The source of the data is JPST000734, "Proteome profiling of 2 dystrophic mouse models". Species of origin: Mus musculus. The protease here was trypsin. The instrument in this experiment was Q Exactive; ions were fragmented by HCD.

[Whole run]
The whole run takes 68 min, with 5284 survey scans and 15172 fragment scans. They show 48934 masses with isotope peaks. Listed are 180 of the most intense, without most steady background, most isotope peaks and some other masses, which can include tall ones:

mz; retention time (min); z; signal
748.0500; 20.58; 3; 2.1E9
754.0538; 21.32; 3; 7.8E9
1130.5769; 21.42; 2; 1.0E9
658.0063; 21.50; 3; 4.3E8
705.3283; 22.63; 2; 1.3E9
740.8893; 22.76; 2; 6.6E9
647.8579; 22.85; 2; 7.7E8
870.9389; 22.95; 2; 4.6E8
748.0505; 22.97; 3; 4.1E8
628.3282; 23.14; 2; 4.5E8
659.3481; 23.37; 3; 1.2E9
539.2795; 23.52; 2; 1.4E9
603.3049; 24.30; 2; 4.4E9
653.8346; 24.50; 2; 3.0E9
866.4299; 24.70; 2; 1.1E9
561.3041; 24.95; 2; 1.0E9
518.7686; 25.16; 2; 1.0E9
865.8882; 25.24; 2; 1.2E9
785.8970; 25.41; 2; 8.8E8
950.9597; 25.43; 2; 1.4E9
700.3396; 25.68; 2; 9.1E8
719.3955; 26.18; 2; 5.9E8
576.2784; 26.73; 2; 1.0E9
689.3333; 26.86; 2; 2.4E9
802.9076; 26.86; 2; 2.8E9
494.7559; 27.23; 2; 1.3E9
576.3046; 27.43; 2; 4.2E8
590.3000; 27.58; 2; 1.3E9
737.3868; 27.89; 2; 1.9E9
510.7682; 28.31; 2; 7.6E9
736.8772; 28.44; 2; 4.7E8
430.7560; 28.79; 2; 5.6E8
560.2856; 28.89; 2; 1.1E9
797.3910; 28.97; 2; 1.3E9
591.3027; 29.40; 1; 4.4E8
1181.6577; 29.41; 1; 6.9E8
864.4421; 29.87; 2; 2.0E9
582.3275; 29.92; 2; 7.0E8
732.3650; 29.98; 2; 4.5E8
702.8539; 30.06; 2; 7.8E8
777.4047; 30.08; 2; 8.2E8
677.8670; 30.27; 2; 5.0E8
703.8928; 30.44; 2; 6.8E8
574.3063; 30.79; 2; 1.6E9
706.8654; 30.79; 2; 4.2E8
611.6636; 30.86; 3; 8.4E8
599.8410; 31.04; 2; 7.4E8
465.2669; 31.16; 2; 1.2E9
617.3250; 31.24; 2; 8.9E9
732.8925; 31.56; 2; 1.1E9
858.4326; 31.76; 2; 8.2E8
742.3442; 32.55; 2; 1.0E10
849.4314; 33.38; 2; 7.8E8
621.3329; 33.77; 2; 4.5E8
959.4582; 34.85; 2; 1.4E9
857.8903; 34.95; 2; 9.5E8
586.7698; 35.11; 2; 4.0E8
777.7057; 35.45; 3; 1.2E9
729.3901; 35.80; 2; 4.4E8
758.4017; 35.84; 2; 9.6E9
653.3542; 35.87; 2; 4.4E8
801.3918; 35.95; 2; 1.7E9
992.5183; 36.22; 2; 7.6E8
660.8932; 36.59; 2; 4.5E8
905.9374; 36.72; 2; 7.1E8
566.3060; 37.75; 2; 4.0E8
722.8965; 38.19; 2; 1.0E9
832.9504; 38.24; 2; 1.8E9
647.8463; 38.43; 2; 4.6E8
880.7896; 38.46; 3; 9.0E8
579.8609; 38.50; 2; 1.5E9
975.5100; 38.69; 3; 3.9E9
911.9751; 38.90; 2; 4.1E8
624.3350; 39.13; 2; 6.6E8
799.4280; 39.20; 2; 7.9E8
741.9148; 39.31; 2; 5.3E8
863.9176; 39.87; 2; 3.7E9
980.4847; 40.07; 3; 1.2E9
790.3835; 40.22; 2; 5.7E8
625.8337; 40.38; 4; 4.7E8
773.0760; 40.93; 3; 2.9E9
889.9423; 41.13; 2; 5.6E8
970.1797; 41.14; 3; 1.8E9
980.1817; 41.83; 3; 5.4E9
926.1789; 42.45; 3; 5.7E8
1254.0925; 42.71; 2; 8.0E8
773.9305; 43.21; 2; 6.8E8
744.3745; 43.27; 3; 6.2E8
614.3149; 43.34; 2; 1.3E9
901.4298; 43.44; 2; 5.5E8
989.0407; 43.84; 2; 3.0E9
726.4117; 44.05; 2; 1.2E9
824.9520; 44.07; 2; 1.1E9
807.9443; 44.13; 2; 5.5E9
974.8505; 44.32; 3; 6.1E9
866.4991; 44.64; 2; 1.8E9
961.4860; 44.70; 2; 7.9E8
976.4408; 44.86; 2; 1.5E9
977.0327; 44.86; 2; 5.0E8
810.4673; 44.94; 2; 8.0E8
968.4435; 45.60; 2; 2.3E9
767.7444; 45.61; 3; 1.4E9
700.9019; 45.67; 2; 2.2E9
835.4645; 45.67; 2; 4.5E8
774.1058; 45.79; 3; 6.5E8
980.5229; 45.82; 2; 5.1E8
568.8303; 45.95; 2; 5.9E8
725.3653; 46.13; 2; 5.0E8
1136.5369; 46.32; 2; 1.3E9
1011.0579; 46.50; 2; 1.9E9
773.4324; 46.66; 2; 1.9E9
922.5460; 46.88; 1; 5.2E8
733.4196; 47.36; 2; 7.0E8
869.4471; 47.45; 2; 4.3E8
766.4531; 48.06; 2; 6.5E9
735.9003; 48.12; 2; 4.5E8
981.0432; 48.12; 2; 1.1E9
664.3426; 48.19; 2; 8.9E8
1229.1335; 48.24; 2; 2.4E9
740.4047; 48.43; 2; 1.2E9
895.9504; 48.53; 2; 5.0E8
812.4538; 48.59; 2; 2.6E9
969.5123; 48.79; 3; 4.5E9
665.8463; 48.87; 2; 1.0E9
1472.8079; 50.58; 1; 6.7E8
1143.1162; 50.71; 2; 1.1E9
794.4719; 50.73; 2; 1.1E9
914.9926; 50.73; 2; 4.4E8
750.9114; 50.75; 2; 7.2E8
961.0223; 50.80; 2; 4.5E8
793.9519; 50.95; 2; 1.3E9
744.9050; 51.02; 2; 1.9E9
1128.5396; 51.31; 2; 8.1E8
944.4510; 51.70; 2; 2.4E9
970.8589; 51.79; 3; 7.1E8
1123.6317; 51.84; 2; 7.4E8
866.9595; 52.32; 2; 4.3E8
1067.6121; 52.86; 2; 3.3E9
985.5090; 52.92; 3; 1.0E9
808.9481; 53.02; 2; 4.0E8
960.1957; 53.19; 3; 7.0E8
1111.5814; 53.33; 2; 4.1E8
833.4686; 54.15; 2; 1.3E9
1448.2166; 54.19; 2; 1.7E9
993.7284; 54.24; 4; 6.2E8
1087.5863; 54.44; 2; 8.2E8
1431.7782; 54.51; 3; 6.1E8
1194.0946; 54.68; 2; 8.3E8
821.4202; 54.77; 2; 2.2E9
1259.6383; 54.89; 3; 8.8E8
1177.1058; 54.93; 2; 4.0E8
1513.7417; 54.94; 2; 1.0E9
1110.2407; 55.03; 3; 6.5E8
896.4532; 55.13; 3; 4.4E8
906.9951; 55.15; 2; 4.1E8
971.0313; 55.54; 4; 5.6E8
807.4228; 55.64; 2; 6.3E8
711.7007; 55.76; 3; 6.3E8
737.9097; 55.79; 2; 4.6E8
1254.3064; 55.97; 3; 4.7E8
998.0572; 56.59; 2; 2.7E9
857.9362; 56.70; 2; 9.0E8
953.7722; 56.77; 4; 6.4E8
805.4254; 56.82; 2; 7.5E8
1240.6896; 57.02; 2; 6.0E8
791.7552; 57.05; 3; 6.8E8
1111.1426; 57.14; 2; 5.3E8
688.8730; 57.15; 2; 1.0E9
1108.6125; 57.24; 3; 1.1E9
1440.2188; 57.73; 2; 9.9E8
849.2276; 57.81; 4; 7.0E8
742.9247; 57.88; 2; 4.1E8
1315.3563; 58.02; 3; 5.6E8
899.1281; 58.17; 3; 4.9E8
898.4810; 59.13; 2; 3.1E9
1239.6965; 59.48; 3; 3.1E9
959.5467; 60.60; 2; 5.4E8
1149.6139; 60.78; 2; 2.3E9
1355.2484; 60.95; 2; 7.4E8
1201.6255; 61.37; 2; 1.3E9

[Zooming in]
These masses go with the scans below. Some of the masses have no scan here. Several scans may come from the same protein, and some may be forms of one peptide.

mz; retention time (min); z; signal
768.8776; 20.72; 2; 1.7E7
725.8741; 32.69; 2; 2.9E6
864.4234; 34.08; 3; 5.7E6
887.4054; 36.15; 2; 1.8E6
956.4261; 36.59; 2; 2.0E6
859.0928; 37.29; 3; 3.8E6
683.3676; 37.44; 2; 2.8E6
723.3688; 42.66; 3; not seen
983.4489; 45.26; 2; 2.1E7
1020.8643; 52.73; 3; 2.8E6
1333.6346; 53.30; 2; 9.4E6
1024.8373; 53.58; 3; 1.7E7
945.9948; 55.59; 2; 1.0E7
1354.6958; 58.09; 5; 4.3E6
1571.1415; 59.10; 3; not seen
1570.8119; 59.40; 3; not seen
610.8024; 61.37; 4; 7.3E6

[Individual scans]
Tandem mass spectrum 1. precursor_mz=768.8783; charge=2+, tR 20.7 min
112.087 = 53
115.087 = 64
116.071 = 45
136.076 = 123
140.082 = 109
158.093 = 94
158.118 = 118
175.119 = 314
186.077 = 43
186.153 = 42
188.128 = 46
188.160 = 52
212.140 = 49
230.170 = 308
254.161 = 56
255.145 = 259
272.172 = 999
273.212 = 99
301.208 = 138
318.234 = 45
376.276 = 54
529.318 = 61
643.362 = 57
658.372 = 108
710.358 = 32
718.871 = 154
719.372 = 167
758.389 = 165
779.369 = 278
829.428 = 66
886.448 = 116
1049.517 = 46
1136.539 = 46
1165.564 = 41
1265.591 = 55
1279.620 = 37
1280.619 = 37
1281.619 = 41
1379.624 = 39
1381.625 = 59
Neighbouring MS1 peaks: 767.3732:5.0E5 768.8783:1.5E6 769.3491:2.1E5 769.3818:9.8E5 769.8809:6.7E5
Match: [TMT6plex]-AK[Succinyl]NDAGYSEPR
Certainty: 90%
Source protein: Titin (Ttn, A2ASS6)
Labelled peaks: 175.119 = y1, 272.172 = y2, 779.369 = y7, 301.208 = b1, 529.318 = b2, 643.362 = b3, 758.389 = b4, 829.428 = b5, 886.448 = b6, 1049.517 = b7, 1136.539 = b8, 1265.591 = b9, 158.093 = y1-17, 254.161 = y2-18, 255.145 = y2-17, 273.212 = a1, 112.087 = immonium R-17, 136.076 = immonium Y, 230.170 = intact tag

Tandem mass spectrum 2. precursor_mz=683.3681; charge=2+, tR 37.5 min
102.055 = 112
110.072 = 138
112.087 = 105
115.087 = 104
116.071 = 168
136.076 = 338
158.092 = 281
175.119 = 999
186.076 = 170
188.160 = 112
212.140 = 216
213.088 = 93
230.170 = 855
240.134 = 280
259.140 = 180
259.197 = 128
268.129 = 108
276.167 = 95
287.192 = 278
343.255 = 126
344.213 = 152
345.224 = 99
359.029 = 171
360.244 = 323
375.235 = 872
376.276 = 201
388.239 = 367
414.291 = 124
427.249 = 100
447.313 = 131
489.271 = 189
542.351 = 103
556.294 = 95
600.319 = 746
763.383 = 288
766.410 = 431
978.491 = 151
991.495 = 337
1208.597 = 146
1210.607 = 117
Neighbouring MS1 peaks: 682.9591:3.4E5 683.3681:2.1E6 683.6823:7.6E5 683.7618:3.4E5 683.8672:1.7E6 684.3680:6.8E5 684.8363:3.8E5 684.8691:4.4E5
Match: [TMT6plex]-GTPDYIDVTR
Certainty: 99%
Source protein: Titin (Ttn, A2ASS6)
Labelled peaks: 175.119 = y1, 276.167 = y2, 375.235 = y3, 766.410 = y6, 978.491 = y8, 287.192 = b1, 388.239 = b2, 600.319 = b4, 763.383 = b5, 991.495 = b7, 158.092 = y1-17, 259.140 = y2-17, 259.197 = a1, 360.244 = a2, 213.088 = internal PD, 112.087 = immonium R-17, 136.076 = immonium Y, 230.170 = intact tag

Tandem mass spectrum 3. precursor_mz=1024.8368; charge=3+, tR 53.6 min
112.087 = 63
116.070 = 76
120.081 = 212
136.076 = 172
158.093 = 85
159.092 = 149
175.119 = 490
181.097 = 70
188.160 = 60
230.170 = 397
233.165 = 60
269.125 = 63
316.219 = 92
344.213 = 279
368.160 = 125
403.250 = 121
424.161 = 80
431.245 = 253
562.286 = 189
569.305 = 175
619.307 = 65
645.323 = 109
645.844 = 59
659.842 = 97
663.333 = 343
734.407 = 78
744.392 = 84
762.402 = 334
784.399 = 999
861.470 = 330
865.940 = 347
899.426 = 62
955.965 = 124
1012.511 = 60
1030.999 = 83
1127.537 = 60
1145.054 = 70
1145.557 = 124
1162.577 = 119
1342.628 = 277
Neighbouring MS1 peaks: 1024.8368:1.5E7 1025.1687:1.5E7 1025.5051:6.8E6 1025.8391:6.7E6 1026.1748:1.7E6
Match: [TMT6plex]-NSMTVVWDRPTVDGGSEIN[Deamidated]GYFLER
Certainty: 99%
Source protein: Titin (Ttn, A2ASS6)
Labelled peaks: 175.119 = y1, 784.399 = y6, 899.426 = y7, 1012.511 = y8, 1342.628 = y12, 955.965 = y17(2+), 344.213 = b1, 431.245 = b2, 562.286 = b3, 663.333 = b4, 762.402 = b5, 861.470 = b6, 1162.577 = b8, 659.842 = b9(2+), 865.940 = b13(2+), 1030.999 = b17(2+), 1145.054 = b19(2+), 158.093 = y1-17, 645.323 = b4-18, 744.392 = b5-18, 1145.557 = b8-17, 316.219 = a1, 403.250 = a2, 734.407 = a5, 368.160 = internal GYF, 112.087 = immonium R-17, 120.081 = immonium F, 136.076 = immonium Y, 159.092 = immonium W, 230.170 = intact tag

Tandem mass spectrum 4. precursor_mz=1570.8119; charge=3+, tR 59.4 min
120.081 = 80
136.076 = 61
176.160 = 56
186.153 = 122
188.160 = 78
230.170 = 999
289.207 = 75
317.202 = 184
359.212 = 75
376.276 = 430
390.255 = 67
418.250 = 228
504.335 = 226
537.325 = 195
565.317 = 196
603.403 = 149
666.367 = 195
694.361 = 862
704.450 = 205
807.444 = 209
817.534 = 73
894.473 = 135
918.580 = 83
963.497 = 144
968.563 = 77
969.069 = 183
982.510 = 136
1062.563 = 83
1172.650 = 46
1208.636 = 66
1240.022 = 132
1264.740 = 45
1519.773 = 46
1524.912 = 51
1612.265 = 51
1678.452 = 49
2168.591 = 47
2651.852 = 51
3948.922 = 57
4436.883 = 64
Match: [TMT6plex]-STFEISSVQASDEGNYSVVVENSDGK[TMT6plex]QEAQFTLTVQK[TMT6plex] isolated at M+1
Certainty: 85%
Source protein: Titin (Ttn, A2ASS6)
Labelled peaks: 376.276 = y1, 504.335 = y2, 603.403 = y3, 704.450 = y4, 817.534 = y5, 918.580 = y6, 1264.740 = y9, 968.563 = y13(2+), 317.202 = b1, 418.250 = b2, 565.317 = b3, 694.361 = b4, 807.444 = b5, 894.473 = b6, 1208.636 = b9, 963.497 = b7-18, 1062.563 = b8-18, 289.207 = a1, 390.255 = a2, 537.325 = a3, 666.367 = a4, 120.081 = immonium F, 136.076 = immonium Y, 230.170 = intact tag, 969.069 = y13(2+) 13C

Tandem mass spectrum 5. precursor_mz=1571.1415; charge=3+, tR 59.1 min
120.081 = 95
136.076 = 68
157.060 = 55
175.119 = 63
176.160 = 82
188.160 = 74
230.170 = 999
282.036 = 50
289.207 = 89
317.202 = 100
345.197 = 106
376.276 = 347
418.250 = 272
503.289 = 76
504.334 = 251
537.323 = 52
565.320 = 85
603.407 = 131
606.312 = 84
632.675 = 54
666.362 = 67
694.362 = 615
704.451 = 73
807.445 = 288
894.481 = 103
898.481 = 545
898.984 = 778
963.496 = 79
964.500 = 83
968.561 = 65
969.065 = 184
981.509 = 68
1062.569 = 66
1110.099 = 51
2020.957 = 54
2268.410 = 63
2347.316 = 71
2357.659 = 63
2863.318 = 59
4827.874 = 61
Match: [TMT6plex]-STFEISSVQASDEGNYSVVVENSDGK[TMT6plex]QEAQFTLTVQK[TMT6plex] isolated at M+2
Certainty: 65%
Alternative assignments: [TMT6plex]-STFEISSVQASDEGNYSVVVEN[Deamidated]SDGK[TMT6plex]QEAQFTLTVQK[TMT6plex] isolated at M+1 [5%]; [TMT6plex]-STFEISSVQASDEGN[Deamidated]YSVVVENSDGK[TMT6plex]QEAQFTLTVQK[TMT6plex] isolated at M+1 [5%]
Source protein: Titin (Ttn, A2ASS6), if the peptide is right
Labelled peaks under the best match: 376.276 = y1, 504.334 = y2, 603.407 = y3, 704.451 = y4, 968.561 = y13(2+), 317.202 = b1, 418.250 = b2, 565.320 = b3, 694.362 = b4, 807.445 = b5, 894.481 = b6, 981.509 = b7, 963.496 = b7-18, 1062.569 = b8-18, 289.207 = a1, 537.323 = a3, 666.362 = a4, 120.081 = immonium F, 136.076 = immonium Y, 230.170 = intact tag, 964.500 = b7-18 13C, 969.065 = y13(2+) 13C

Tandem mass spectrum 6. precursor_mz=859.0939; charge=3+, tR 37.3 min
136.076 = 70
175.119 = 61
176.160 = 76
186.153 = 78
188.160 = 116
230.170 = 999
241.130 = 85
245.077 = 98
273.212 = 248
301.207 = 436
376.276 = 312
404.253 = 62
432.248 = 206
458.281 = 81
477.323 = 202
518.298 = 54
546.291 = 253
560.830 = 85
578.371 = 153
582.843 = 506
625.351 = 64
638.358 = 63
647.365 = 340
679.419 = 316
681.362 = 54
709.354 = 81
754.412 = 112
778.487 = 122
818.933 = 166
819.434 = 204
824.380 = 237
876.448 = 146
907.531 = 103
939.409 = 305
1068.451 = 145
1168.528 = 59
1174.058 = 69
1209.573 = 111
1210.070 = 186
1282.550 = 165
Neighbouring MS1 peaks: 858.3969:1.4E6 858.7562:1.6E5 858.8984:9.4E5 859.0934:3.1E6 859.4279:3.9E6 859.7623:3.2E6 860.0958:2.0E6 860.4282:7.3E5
Match: [TMT6plex]-AMNYDDEVDETREVTTTK[TMT6plex]
Certainty: 99%
Source protein: Titin (Ttn, A2ASS6)
Labelled peaks: 376.276 = y1, 477.323 = y2, 578.371 = y3, 679.419 = y4, 778.487 = y5, 907.531 = y6, 582.843 = y8(2+), 647.365 = y9(2+), 754.412 = y11(2+), 818.933 = y12(2+), 876.448 = y13(2+), 301.207 = b1, 432.248 = b2, 546.291 = b3, 709.354 = b4, 824.380 = b5, 939.409 = b6, 1068.451 = b7, 1282.550 = b9, 638.358 = y9-18(2+), 273.212 = a1, 404.253 = a2, 518.298 = a3, 681.362 = a4, 245.077 = internal DE, 136.076 = immonium Y, 230.170 = intact tag, 819.434 = y12(2+) 13C

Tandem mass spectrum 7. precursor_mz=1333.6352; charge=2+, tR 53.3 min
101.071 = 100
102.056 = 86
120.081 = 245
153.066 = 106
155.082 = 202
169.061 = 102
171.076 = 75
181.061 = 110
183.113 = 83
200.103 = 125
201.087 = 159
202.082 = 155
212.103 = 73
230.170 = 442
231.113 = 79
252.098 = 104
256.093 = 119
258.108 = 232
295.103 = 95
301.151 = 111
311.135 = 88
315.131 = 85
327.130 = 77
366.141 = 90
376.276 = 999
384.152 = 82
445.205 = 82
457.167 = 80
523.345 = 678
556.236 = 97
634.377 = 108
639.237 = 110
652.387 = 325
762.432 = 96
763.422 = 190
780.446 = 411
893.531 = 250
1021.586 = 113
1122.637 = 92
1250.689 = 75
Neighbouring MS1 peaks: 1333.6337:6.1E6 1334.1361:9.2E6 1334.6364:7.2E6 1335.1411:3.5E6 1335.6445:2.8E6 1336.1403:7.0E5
Match: AGAEGSSNVFSM[Oxidation]FDQTQIQEFK[TMT6plex]
Certainty: 90%
Source protein: Myosin regulatory light chain 11 (Myl11, P97457)
Labelled peaks: 376.276 = y1, 523.345 = y2, 652.387 = y3, 780.446 = y4, 893.531 = y5, 1021.586 = y6, 1122.637 = y7, 1250.689 = y8, 200.103 = b3, 634.377 = y3-18, 762.432 = y4-18, 763.422 = y4-17, 311.135 = b4-18, 101.071 = a2, 201.087 = internal AE, 202.082 = internal SN, 258.108 = internal QE, 301.151 = internal SNV, 315.131 = internal GAEG, 102.056 = immonium E, 120.081 = immonium F, 230.170 = intact tag

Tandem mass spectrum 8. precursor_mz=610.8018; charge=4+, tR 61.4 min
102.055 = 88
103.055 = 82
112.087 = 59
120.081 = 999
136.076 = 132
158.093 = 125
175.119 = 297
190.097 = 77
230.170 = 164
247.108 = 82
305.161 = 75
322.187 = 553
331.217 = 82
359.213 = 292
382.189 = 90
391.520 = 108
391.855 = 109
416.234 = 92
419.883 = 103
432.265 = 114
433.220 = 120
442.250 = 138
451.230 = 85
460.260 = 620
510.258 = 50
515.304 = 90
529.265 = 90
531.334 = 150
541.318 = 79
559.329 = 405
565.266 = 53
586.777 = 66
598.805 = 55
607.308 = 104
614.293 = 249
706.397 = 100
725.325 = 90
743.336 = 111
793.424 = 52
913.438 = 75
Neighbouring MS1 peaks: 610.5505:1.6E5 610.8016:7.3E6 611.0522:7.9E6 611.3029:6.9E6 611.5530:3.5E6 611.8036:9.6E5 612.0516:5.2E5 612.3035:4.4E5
Match: [TMT6plex]-ETVFSVQNLIEGLEYEFR with a calcium ion in place of two protons (+37.947 Da) (unlocalised)
Certainty: 90%
Source protein: Titin (Ttn, A2ASS6)
Labelled peaks: 175.119 = y1, 322.187 = y2, 451.230 = y3, 614.293 = y4, 743.336 = y5, 913.438 = y7, 359.213 = b1, 460.260 = b2, 559.329 = b3, 706.397 = b4, 793.424 = b5, 158.093 = y1-17, 305.161 = y2-17, 433.220 = y3-18, 725.325 = y5-18, 442.250 = b2-18, 541.318 = b3-18, 331.217 = a1, 432.265 = a2, 531.334 = a3, 102.055 = immonium E, 112.087 = immonium R-17, 120.081 = immonium F, 136.076 = immonium Y, 230.170 = intact tag

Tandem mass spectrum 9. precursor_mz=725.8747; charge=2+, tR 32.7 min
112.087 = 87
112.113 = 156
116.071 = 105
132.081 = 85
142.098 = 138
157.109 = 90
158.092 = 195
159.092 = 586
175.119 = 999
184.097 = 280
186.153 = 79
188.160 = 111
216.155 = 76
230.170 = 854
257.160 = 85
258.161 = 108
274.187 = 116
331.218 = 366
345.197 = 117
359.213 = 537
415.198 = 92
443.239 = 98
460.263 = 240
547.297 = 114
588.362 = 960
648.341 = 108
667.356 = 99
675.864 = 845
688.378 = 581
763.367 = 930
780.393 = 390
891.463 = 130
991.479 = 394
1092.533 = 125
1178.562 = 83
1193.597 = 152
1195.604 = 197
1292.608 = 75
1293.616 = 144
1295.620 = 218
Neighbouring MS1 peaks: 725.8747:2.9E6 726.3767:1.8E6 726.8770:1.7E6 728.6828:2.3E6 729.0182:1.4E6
Match: [TMT6plex]-ETSTDK[Succinyl]WVR
Certainty: 85%
Source protein: Titin (Ttn, A2ASS6)
Labelled peaks: 175.119 = y1, 274.187 = y2, 688.378 = y4, 1092.533 = y8, 359.213 = b1, 460.263 = b2, 547.297 = b3, 648.341 = b4, 763.367 = b5, 991.479 = b6, 157.109 = y1-18, 158.092 = y1-17, 257.160 = y2-17, 443.239 = y3-17, 331.218 = a1, 415.198 = internal K[Succinyl]W, 112.087 = immonium R-17, 159.092 = immonium W, 230.170 = intact tag

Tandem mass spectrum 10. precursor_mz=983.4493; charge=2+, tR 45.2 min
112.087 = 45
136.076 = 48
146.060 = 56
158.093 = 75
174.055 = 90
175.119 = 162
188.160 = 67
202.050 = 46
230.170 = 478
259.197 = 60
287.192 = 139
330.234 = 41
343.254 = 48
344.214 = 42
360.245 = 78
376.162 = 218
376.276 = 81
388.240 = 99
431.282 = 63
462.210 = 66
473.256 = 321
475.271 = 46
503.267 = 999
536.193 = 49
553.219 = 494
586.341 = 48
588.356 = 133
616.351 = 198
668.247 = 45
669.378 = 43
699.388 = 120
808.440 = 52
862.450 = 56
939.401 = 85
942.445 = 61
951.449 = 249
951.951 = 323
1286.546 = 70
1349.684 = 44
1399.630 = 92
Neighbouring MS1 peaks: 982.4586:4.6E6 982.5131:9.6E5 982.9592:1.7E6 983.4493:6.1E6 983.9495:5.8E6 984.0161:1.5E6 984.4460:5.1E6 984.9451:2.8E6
Match: [TMT6plex]-GTDIM[Oxidation]YTGTLDC[Carbamidomethyl]W[Dioxidation]R
Certainty: 90%
Source protein: ADP/ATP translocase 2 (Slc25a5, P51881)
Labelled peaks: 175.119 = y1, 553.219 = y3, 668.247 = y4, 939.401 = y7, 287.192 = b1, 388.240 = b2, 503.267 = b3, 616.351 = b4, 158.093 = y1-17, 376.162 = y2-17, 536.193 = y3-17, 1286.546 = y10-64, 1399.630 = y11-64, 699.388 = b5-64, 862.450 = b6-64, 1349.684 = b11-64, 259.197 = a1, 360.245 = a2, 475.271 = a3, 588.356 = a4, 951.449 = precursor-64(2+), 112.087 = immonium R-17, 136.076 = immonium Y, 230.170 = intact tag, 951.951 = precursor-64(2+) 13C

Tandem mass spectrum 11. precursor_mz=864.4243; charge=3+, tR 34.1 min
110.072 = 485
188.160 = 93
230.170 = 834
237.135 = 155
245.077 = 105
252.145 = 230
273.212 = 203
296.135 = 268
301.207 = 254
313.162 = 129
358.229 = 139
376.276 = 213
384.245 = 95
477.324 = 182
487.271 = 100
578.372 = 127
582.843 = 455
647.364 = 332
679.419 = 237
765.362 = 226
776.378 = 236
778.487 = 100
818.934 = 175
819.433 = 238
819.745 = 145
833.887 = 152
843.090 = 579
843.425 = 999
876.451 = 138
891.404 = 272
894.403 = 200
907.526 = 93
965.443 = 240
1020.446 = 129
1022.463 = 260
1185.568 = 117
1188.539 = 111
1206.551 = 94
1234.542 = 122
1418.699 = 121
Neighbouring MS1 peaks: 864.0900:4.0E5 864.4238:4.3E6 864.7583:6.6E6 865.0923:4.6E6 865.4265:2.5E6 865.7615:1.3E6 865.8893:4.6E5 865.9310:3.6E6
Against scan 6, this peptide measures about 15.99 Da heavier. Recurring here: that scan's y3, y4, y5, y6, y8(2+), y9(2+), y12(2+) and y13(2+).
Match: [TMT6plex]-AM[Oxidation]NYDDEVDETREVTTTK[TMT6plex]
Certainty: 99%
Source protein: Titin (Ttn, A2ASS6)
Labelled peaks: 376.276 = y1, 477.324 = y2, 578.372 = y3, 679.419 = y4, 778.487 = y5, 907.526 = y6, 582.843 = y8(2+), 647.364 = y9(2+), 818.934 = y12(2+), 876.451 = y13(2+), 301.207 = b1, 384.245 = b2-64, 776.378 = b5-64, 891.404 = b6-64, 1020.446 = b7-64, 1234.542 = b9-64, 273.212 = a1, 843.090 = precursor-64(3+), 230.170 = intact tag, 819.433 = y12(2+) 13C, 843.425 = precursor-64(3+) 13C

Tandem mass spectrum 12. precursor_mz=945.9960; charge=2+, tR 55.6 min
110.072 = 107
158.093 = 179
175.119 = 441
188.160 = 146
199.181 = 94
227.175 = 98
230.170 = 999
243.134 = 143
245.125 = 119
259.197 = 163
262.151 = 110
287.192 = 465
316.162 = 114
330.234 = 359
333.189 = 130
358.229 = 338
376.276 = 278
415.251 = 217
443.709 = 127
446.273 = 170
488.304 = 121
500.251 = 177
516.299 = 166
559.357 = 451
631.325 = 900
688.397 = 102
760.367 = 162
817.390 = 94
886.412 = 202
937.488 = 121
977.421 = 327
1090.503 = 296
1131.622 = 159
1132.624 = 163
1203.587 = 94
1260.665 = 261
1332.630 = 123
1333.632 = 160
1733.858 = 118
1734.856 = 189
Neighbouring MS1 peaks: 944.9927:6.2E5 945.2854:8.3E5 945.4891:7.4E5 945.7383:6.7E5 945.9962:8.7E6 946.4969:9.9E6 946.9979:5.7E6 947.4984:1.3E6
Match: [TMT6plex]-GAGTDEGC[Carbamidomethyl]LIEILASR
Certainty: 99%
Source protein: Annexin A4 (Anxa4, P97429)
Labelled peaks: 175.119 = y1, 262.151 = y2, 333.189 = y3, 446.273 = y4, 559.357 = y5, 688.397 = y6, 1131.622 = y10, 1260.665 = y11, 287.192 = b1, 358.229 = b2, 415.251 = b3, 516.299 = b4, 631.325 = b5, 760.367 = b6, 817.390 = b7, 977.421 = b8, 1090.503 = b9, 1203.587 = b10, 1332.630 = b11, 158.093 = y1-17, 245.125 = y2-17, 316.162 = y3-17, 259.197 = a1, 330.234 = a2, 488.304 = a4, 937.488 = precursor-17(2+), 199.181 = internal LI-28, 227.175 = internal LI, 243.134 = internal IE, 230.170 = intact tag, 1132.624 = y10 13C, 1333.632 = b11 13C

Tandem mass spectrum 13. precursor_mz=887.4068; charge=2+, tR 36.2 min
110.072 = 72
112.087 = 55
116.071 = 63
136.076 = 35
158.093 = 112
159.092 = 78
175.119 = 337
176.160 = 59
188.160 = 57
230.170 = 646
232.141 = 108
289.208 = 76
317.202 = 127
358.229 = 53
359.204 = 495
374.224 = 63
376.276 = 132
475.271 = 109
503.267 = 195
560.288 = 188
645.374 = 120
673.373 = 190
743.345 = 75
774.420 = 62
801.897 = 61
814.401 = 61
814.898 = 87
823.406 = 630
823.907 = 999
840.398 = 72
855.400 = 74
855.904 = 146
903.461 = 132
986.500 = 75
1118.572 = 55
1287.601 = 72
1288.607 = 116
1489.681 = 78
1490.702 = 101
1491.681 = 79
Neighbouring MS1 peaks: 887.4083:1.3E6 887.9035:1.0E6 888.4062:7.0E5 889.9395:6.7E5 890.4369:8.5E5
Match: [TMT6plex]-SGEGITEM[Oxidation]WDTM[Oxidation]R
Certainty: 98%
Source protein: Methylmalonic aciduria type A homolog, mitochondrial (Mmaa, Q8C7H1)
Labelled peaks: 175.119 = y1, 317.202 = b1, 374.224 = b2, 503.267 = b3, 560.288 = b4, 673.373 = b5, 774.420 = b6, 903.461 = b7, 158.093 = y1-17, 359.204 = y3-64, 986.500 = b8-64, 1287.601 = b10-64, 289.208 = a1, 475.271 = a3, 645.374 = a5, 855.400 = precursor-64(2+), 112.087 = immonium R-17, 159.092 = immonium W, 230.170 = intact tag, 855.904 = precursor-64(2+) 13C

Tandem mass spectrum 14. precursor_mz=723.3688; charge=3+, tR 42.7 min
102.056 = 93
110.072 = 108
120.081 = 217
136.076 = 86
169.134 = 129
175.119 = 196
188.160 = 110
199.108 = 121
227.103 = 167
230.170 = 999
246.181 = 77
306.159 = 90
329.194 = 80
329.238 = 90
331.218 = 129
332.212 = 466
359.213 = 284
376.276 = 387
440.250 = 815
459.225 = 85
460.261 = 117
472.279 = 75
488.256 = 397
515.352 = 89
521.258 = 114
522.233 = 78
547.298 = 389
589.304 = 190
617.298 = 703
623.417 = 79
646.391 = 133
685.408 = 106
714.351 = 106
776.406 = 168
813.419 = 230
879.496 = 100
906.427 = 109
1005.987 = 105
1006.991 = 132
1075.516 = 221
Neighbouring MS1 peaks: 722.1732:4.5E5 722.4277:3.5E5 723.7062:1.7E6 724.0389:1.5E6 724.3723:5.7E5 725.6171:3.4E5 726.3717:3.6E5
Match: [TMT6plex]-EEEPVFDVDSEMRK[TMT6plex]
Certainty: 99%
Source protein: Titin (Ttn, A2ASS6)
Labelled peaks: 376.276 = y1, 332.212 = y3(2+), 879.496 = y5, 440.250 = y5(2+), 547.298 = y7(2+), 776.406 = y11(2+), 359.213 = b1, 488.256 = b2, 617.298 = b3, 714.351 = b4, 813.419 = b5, 1075.516 = b7, 515.352 = y2-17, 646.391 = y3-17, 331.218 = a1, 460.261 = a2, 589.304 = a3, 199.108 = internal EP-28, 227.103 = internal EP, 459.225 = internal PVFD, 102.056 = immonium E, 120.081 = immonium F, 230.170 = intact tag

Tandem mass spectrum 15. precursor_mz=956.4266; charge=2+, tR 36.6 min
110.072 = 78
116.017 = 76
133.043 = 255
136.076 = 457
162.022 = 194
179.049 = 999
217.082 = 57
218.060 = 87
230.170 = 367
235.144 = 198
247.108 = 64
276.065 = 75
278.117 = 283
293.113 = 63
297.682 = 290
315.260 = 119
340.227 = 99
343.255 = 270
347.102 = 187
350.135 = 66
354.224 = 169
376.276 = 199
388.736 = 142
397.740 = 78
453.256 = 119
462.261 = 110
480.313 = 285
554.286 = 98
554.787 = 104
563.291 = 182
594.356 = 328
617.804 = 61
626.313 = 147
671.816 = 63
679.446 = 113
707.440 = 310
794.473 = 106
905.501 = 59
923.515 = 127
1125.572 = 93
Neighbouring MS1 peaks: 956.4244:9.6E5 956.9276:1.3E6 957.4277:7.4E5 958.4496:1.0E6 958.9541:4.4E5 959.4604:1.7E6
Match: [TMT6plex]-IHNLSESDC[Carbamidomethyl]GEYVC[Carbamidomethyl]
Certainty: 99%
Source protein: Titin (Ttn, A2ASS6)
Labelled peaks: 179.049 = y1, 278.117 = y2, 343.255 = b1, 480.313 = b2, 594.356 = b3, 707.440 = b4, 794.473 = b5, 923.515 = b6, 1125.572 = b8, 563.291 = b8(2+), 671.816 = b10(2+), 905.501 = b6-18, 554.286 = b8-18(2+), 315.260 = a1, 679.446 = a4, 217.082 = internal SE, 218.060 = internal C[Carbamidomethyl]G, 276.065 = internal DC[Carbamidomethyl], 293.113 = internal EY, 347.102 = internal C[Carbamidomethyl]GE, 350.135 = internal GEY, 110.072 = immonium H, 133.043 = immonium C(cam), 136.076 = immonium Y, 230.170 = intact tag, 554.787 = b8-18(2+) 13C

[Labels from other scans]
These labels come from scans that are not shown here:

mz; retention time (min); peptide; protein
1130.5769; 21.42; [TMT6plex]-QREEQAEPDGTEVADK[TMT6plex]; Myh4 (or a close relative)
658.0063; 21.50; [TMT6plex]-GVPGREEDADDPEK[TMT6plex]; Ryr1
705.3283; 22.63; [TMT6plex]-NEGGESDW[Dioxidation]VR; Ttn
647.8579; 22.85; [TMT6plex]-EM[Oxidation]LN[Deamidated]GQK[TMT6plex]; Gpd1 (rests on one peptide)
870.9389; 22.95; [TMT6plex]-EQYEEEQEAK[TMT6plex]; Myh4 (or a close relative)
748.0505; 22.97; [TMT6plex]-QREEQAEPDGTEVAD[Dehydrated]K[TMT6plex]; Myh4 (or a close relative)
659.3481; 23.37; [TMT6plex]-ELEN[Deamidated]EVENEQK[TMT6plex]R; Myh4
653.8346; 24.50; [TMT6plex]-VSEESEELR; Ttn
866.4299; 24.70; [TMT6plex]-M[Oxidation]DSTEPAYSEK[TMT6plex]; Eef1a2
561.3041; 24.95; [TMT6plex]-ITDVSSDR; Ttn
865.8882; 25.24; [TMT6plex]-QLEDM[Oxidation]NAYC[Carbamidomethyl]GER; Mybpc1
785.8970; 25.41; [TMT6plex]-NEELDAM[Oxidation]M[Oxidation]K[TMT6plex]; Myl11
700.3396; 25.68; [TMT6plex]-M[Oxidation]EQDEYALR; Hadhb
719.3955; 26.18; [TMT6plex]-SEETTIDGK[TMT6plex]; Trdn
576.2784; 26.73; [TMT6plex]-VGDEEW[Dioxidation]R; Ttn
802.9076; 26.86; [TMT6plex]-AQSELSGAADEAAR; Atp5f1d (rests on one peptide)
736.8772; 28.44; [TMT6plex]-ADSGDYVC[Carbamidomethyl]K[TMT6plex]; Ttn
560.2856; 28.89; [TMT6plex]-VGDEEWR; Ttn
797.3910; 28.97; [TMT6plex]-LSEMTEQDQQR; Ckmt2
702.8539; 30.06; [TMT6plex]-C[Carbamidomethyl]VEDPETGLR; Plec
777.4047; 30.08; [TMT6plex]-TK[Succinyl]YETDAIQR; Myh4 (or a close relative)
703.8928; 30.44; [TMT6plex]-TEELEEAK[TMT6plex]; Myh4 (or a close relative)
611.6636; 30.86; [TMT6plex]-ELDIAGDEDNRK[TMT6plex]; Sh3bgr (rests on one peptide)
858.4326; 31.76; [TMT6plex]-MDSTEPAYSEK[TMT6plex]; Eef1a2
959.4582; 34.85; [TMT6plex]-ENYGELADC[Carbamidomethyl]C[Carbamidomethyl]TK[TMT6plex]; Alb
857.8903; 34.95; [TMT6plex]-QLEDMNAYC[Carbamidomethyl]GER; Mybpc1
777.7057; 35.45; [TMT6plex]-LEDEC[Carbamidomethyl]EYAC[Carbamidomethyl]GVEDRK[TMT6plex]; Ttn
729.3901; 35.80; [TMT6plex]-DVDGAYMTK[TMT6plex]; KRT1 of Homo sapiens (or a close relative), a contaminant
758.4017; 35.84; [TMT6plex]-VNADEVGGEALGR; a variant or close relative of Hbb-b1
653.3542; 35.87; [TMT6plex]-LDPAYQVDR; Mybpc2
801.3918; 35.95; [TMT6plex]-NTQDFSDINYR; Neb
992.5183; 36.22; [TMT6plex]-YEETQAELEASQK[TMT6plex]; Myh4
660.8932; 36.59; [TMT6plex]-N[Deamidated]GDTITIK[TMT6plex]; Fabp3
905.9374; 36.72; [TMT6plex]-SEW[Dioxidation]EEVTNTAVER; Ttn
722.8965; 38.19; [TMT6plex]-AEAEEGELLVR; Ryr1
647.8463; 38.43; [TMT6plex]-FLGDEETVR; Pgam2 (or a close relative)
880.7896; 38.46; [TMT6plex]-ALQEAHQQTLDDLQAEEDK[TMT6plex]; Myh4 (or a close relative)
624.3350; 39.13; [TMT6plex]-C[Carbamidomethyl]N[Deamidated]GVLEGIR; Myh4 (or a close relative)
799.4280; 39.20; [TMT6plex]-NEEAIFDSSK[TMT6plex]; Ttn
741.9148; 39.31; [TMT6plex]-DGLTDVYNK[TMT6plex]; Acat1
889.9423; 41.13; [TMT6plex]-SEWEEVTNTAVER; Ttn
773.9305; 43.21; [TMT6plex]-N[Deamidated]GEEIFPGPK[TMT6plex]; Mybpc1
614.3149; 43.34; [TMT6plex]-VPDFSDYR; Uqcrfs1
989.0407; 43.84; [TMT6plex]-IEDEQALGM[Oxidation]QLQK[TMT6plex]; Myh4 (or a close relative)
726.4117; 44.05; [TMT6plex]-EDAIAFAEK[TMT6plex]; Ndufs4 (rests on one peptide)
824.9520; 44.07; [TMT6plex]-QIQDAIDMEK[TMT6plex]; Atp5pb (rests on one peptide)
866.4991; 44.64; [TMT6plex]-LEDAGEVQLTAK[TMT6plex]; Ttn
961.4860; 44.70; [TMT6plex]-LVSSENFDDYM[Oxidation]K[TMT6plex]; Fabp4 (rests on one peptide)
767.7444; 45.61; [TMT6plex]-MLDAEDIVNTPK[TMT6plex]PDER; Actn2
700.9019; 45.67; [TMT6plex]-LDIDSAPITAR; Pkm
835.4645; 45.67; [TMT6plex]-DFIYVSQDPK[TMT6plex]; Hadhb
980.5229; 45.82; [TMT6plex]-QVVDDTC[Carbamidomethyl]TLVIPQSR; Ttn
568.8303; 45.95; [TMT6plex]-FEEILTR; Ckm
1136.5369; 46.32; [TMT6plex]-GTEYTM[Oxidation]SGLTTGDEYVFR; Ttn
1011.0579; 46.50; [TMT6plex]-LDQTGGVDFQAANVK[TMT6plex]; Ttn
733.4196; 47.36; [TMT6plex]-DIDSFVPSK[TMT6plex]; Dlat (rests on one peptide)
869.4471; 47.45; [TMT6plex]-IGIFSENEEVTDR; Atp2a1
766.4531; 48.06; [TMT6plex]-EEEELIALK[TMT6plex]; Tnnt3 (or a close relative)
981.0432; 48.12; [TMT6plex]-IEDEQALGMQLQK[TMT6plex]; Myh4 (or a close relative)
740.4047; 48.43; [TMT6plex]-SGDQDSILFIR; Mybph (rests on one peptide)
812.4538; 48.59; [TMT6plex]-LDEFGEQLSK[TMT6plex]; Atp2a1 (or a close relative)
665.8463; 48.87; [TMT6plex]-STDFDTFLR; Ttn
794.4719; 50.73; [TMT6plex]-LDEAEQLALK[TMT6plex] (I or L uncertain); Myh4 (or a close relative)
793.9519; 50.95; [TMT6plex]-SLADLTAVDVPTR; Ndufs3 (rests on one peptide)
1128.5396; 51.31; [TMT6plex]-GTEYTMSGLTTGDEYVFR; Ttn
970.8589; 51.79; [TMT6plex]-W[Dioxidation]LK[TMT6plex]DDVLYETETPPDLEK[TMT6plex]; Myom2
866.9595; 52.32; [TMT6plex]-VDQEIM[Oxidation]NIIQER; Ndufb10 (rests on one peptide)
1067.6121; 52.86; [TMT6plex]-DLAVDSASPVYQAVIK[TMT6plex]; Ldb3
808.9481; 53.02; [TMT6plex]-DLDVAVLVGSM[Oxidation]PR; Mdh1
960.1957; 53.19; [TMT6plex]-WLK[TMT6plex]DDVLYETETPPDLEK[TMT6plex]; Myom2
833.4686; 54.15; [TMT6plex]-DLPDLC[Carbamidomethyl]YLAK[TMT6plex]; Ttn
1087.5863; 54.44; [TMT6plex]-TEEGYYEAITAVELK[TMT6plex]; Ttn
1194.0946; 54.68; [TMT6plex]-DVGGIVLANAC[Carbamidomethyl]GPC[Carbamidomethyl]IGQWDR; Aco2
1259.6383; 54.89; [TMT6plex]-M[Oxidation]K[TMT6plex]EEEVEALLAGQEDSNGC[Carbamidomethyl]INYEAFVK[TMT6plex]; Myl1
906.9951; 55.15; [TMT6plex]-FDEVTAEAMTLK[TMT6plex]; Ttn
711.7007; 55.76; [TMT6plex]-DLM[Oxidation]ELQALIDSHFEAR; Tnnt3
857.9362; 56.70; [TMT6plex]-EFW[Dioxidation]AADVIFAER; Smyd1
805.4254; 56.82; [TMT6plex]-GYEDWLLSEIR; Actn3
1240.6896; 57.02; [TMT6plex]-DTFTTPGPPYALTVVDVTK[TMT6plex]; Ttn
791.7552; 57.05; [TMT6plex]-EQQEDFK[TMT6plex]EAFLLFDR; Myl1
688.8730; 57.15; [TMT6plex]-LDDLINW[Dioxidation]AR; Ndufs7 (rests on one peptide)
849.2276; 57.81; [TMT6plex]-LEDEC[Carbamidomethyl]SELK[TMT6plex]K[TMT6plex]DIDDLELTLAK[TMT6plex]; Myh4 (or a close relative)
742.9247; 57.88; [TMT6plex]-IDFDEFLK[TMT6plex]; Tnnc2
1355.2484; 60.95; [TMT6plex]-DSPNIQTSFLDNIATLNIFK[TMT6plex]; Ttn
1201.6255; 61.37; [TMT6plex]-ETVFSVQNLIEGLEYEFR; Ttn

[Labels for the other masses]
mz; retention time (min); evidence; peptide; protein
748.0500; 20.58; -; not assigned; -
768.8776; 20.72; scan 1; [TMT6plex]-AK[Succinyl]NDAGYSEPR; Ttn
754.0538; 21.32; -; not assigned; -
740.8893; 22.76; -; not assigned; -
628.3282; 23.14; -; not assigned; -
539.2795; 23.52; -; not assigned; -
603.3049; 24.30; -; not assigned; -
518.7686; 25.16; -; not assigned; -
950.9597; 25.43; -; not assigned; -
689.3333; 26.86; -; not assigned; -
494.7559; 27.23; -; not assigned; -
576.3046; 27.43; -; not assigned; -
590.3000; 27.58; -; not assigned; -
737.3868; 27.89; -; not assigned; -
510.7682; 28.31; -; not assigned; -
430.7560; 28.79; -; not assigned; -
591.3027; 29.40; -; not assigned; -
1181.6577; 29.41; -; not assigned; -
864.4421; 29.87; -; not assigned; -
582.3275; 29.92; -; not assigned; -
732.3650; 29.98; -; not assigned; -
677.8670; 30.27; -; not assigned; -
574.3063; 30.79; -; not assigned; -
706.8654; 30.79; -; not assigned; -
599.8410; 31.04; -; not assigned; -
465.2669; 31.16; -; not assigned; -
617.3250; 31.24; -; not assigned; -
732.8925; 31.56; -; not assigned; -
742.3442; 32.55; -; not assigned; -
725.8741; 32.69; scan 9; [TMT6plex]-ETSTDK[Succinyl]WVR; Ttn
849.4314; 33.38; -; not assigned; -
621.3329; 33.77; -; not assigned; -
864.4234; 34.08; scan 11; [TMT6plex]-AM[Oxidation]NYDDEVDETREVTTTK[TMT6plex]; Ttn
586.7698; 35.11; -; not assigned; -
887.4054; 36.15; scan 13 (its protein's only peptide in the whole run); [TMT6plex]-SGEGITEM[Oxidation]WDTM[Oxidation]R; Mmaa (rests on one peptide)
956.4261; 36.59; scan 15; [TMT6plex]-IHNLSESDC[Carbamidomethyl]GEYVC[Carbamidomethyl]; Ttn
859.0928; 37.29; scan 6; [TMT6plex]-AMNYDDEVDETREVTTTK[TMT6plex]; Ttn
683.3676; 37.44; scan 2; [TMT6plex]-GTPDYIDVTR; Ttn
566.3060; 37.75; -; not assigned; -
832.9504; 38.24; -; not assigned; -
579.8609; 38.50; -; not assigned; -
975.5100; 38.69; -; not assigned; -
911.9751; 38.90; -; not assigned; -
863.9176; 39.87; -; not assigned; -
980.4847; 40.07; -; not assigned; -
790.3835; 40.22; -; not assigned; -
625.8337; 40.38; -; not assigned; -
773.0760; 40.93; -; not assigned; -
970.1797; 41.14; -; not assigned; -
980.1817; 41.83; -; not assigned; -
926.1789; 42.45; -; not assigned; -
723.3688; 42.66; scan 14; [TMT6plex]-EEEPVFDVDSEMRK[TMT6plex]; Ttn
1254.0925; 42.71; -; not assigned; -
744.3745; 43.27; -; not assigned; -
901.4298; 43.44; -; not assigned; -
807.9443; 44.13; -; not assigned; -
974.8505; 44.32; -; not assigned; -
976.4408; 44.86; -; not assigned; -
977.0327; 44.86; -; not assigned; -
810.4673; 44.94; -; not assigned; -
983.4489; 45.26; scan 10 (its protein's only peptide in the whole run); [TMT6plex]-GTDIM[Oxidation]YTGTLDC[Carbamidomethyl]W[Dioxidation]R; Slc25a5 (rests on one peptide)
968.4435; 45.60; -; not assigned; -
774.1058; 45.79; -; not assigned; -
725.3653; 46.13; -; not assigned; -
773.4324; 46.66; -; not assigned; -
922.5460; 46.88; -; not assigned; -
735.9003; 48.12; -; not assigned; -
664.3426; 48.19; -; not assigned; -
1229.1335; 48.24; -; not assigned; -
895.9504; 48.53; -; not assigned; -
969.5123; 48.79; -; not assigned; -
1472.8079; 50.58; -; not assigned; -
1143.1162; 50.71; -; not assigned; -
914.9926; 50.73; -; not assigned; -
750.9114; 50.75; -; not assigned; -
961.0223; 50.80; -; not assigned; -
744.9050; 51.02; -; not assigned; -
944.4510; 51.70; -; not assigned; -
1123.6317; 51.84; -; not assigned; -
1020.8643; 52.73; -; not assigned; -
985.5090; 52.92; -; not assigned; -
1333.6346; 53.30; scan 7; AGAEGSSNVFSM[Oxidation]FDQTQIQEFK[TMT6plex]; Myl11
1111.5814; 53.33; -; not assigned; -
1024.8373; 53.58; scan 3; [TMT6plex]-NSMTVVWDRPTVDGGSEIN[Deamidated]GYFLER; Ttn
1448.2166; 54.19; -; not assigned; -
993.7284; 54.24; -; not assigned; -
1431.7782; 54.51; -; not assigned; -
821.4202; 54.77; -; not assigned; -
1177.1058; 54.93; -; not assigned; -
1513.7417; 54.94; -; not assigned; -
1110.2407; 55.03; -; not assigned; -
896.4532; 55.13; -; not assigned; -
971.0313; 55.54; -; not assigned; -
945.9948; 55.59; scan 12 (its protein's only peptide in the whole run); [TMT6plex]-GAGTDEGC[Carbamidomethyl]LIEILASR; Anxa4 (rests on one peptide)
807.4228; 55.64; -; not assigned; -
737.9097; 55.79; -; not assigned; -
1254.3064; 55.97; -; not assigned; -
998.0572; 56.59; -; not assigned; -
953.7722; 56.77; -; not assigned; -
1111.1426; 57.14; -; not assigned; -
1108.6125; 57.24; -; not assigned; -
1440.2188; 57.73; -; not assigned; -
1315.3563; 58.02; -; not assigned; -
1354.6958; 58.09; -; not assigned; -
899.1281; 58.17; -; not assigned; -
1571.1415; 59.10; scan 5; [TMT6plex]-STFEISSVQASDEGNYSVVVENSDGK[TMT6plex]QEAQFTLTVQK[TMT6plex] isolated at M+2 (uncertain); Ttn, if the peptide is right
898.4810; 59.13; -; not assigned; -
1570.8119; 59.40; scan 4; [TMT6plex]-STFEISSVQASDEGNYSVVVENSDGK[TMT6plex]QEAQFTLTVQK[TMT6plex] isolated at M+1; Ttn
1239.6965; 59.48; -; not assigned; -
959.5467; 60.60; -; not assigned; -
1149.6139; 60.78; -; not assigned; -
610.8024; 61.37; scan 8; [TMT6plex]-ETVFSVQNLIEGLEYEFR + a calcium ion in place of two protons (+37.947 Da) (site open); Ttn

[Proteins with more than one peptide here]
- Scans 1, 2, 3, 4, 6, 8, 9, 11, 14 and 15: 9 peptides of Titin (Ttn, A2ASS6). These scans cover residues 27970-27983, 28869-28893, 29648-29657, 30409-30419, 32159-32167, 32670-32687, 33010-33027, 34405-34441 and 34567-34580 of its 35213 residues. Scan 5 may belong here too.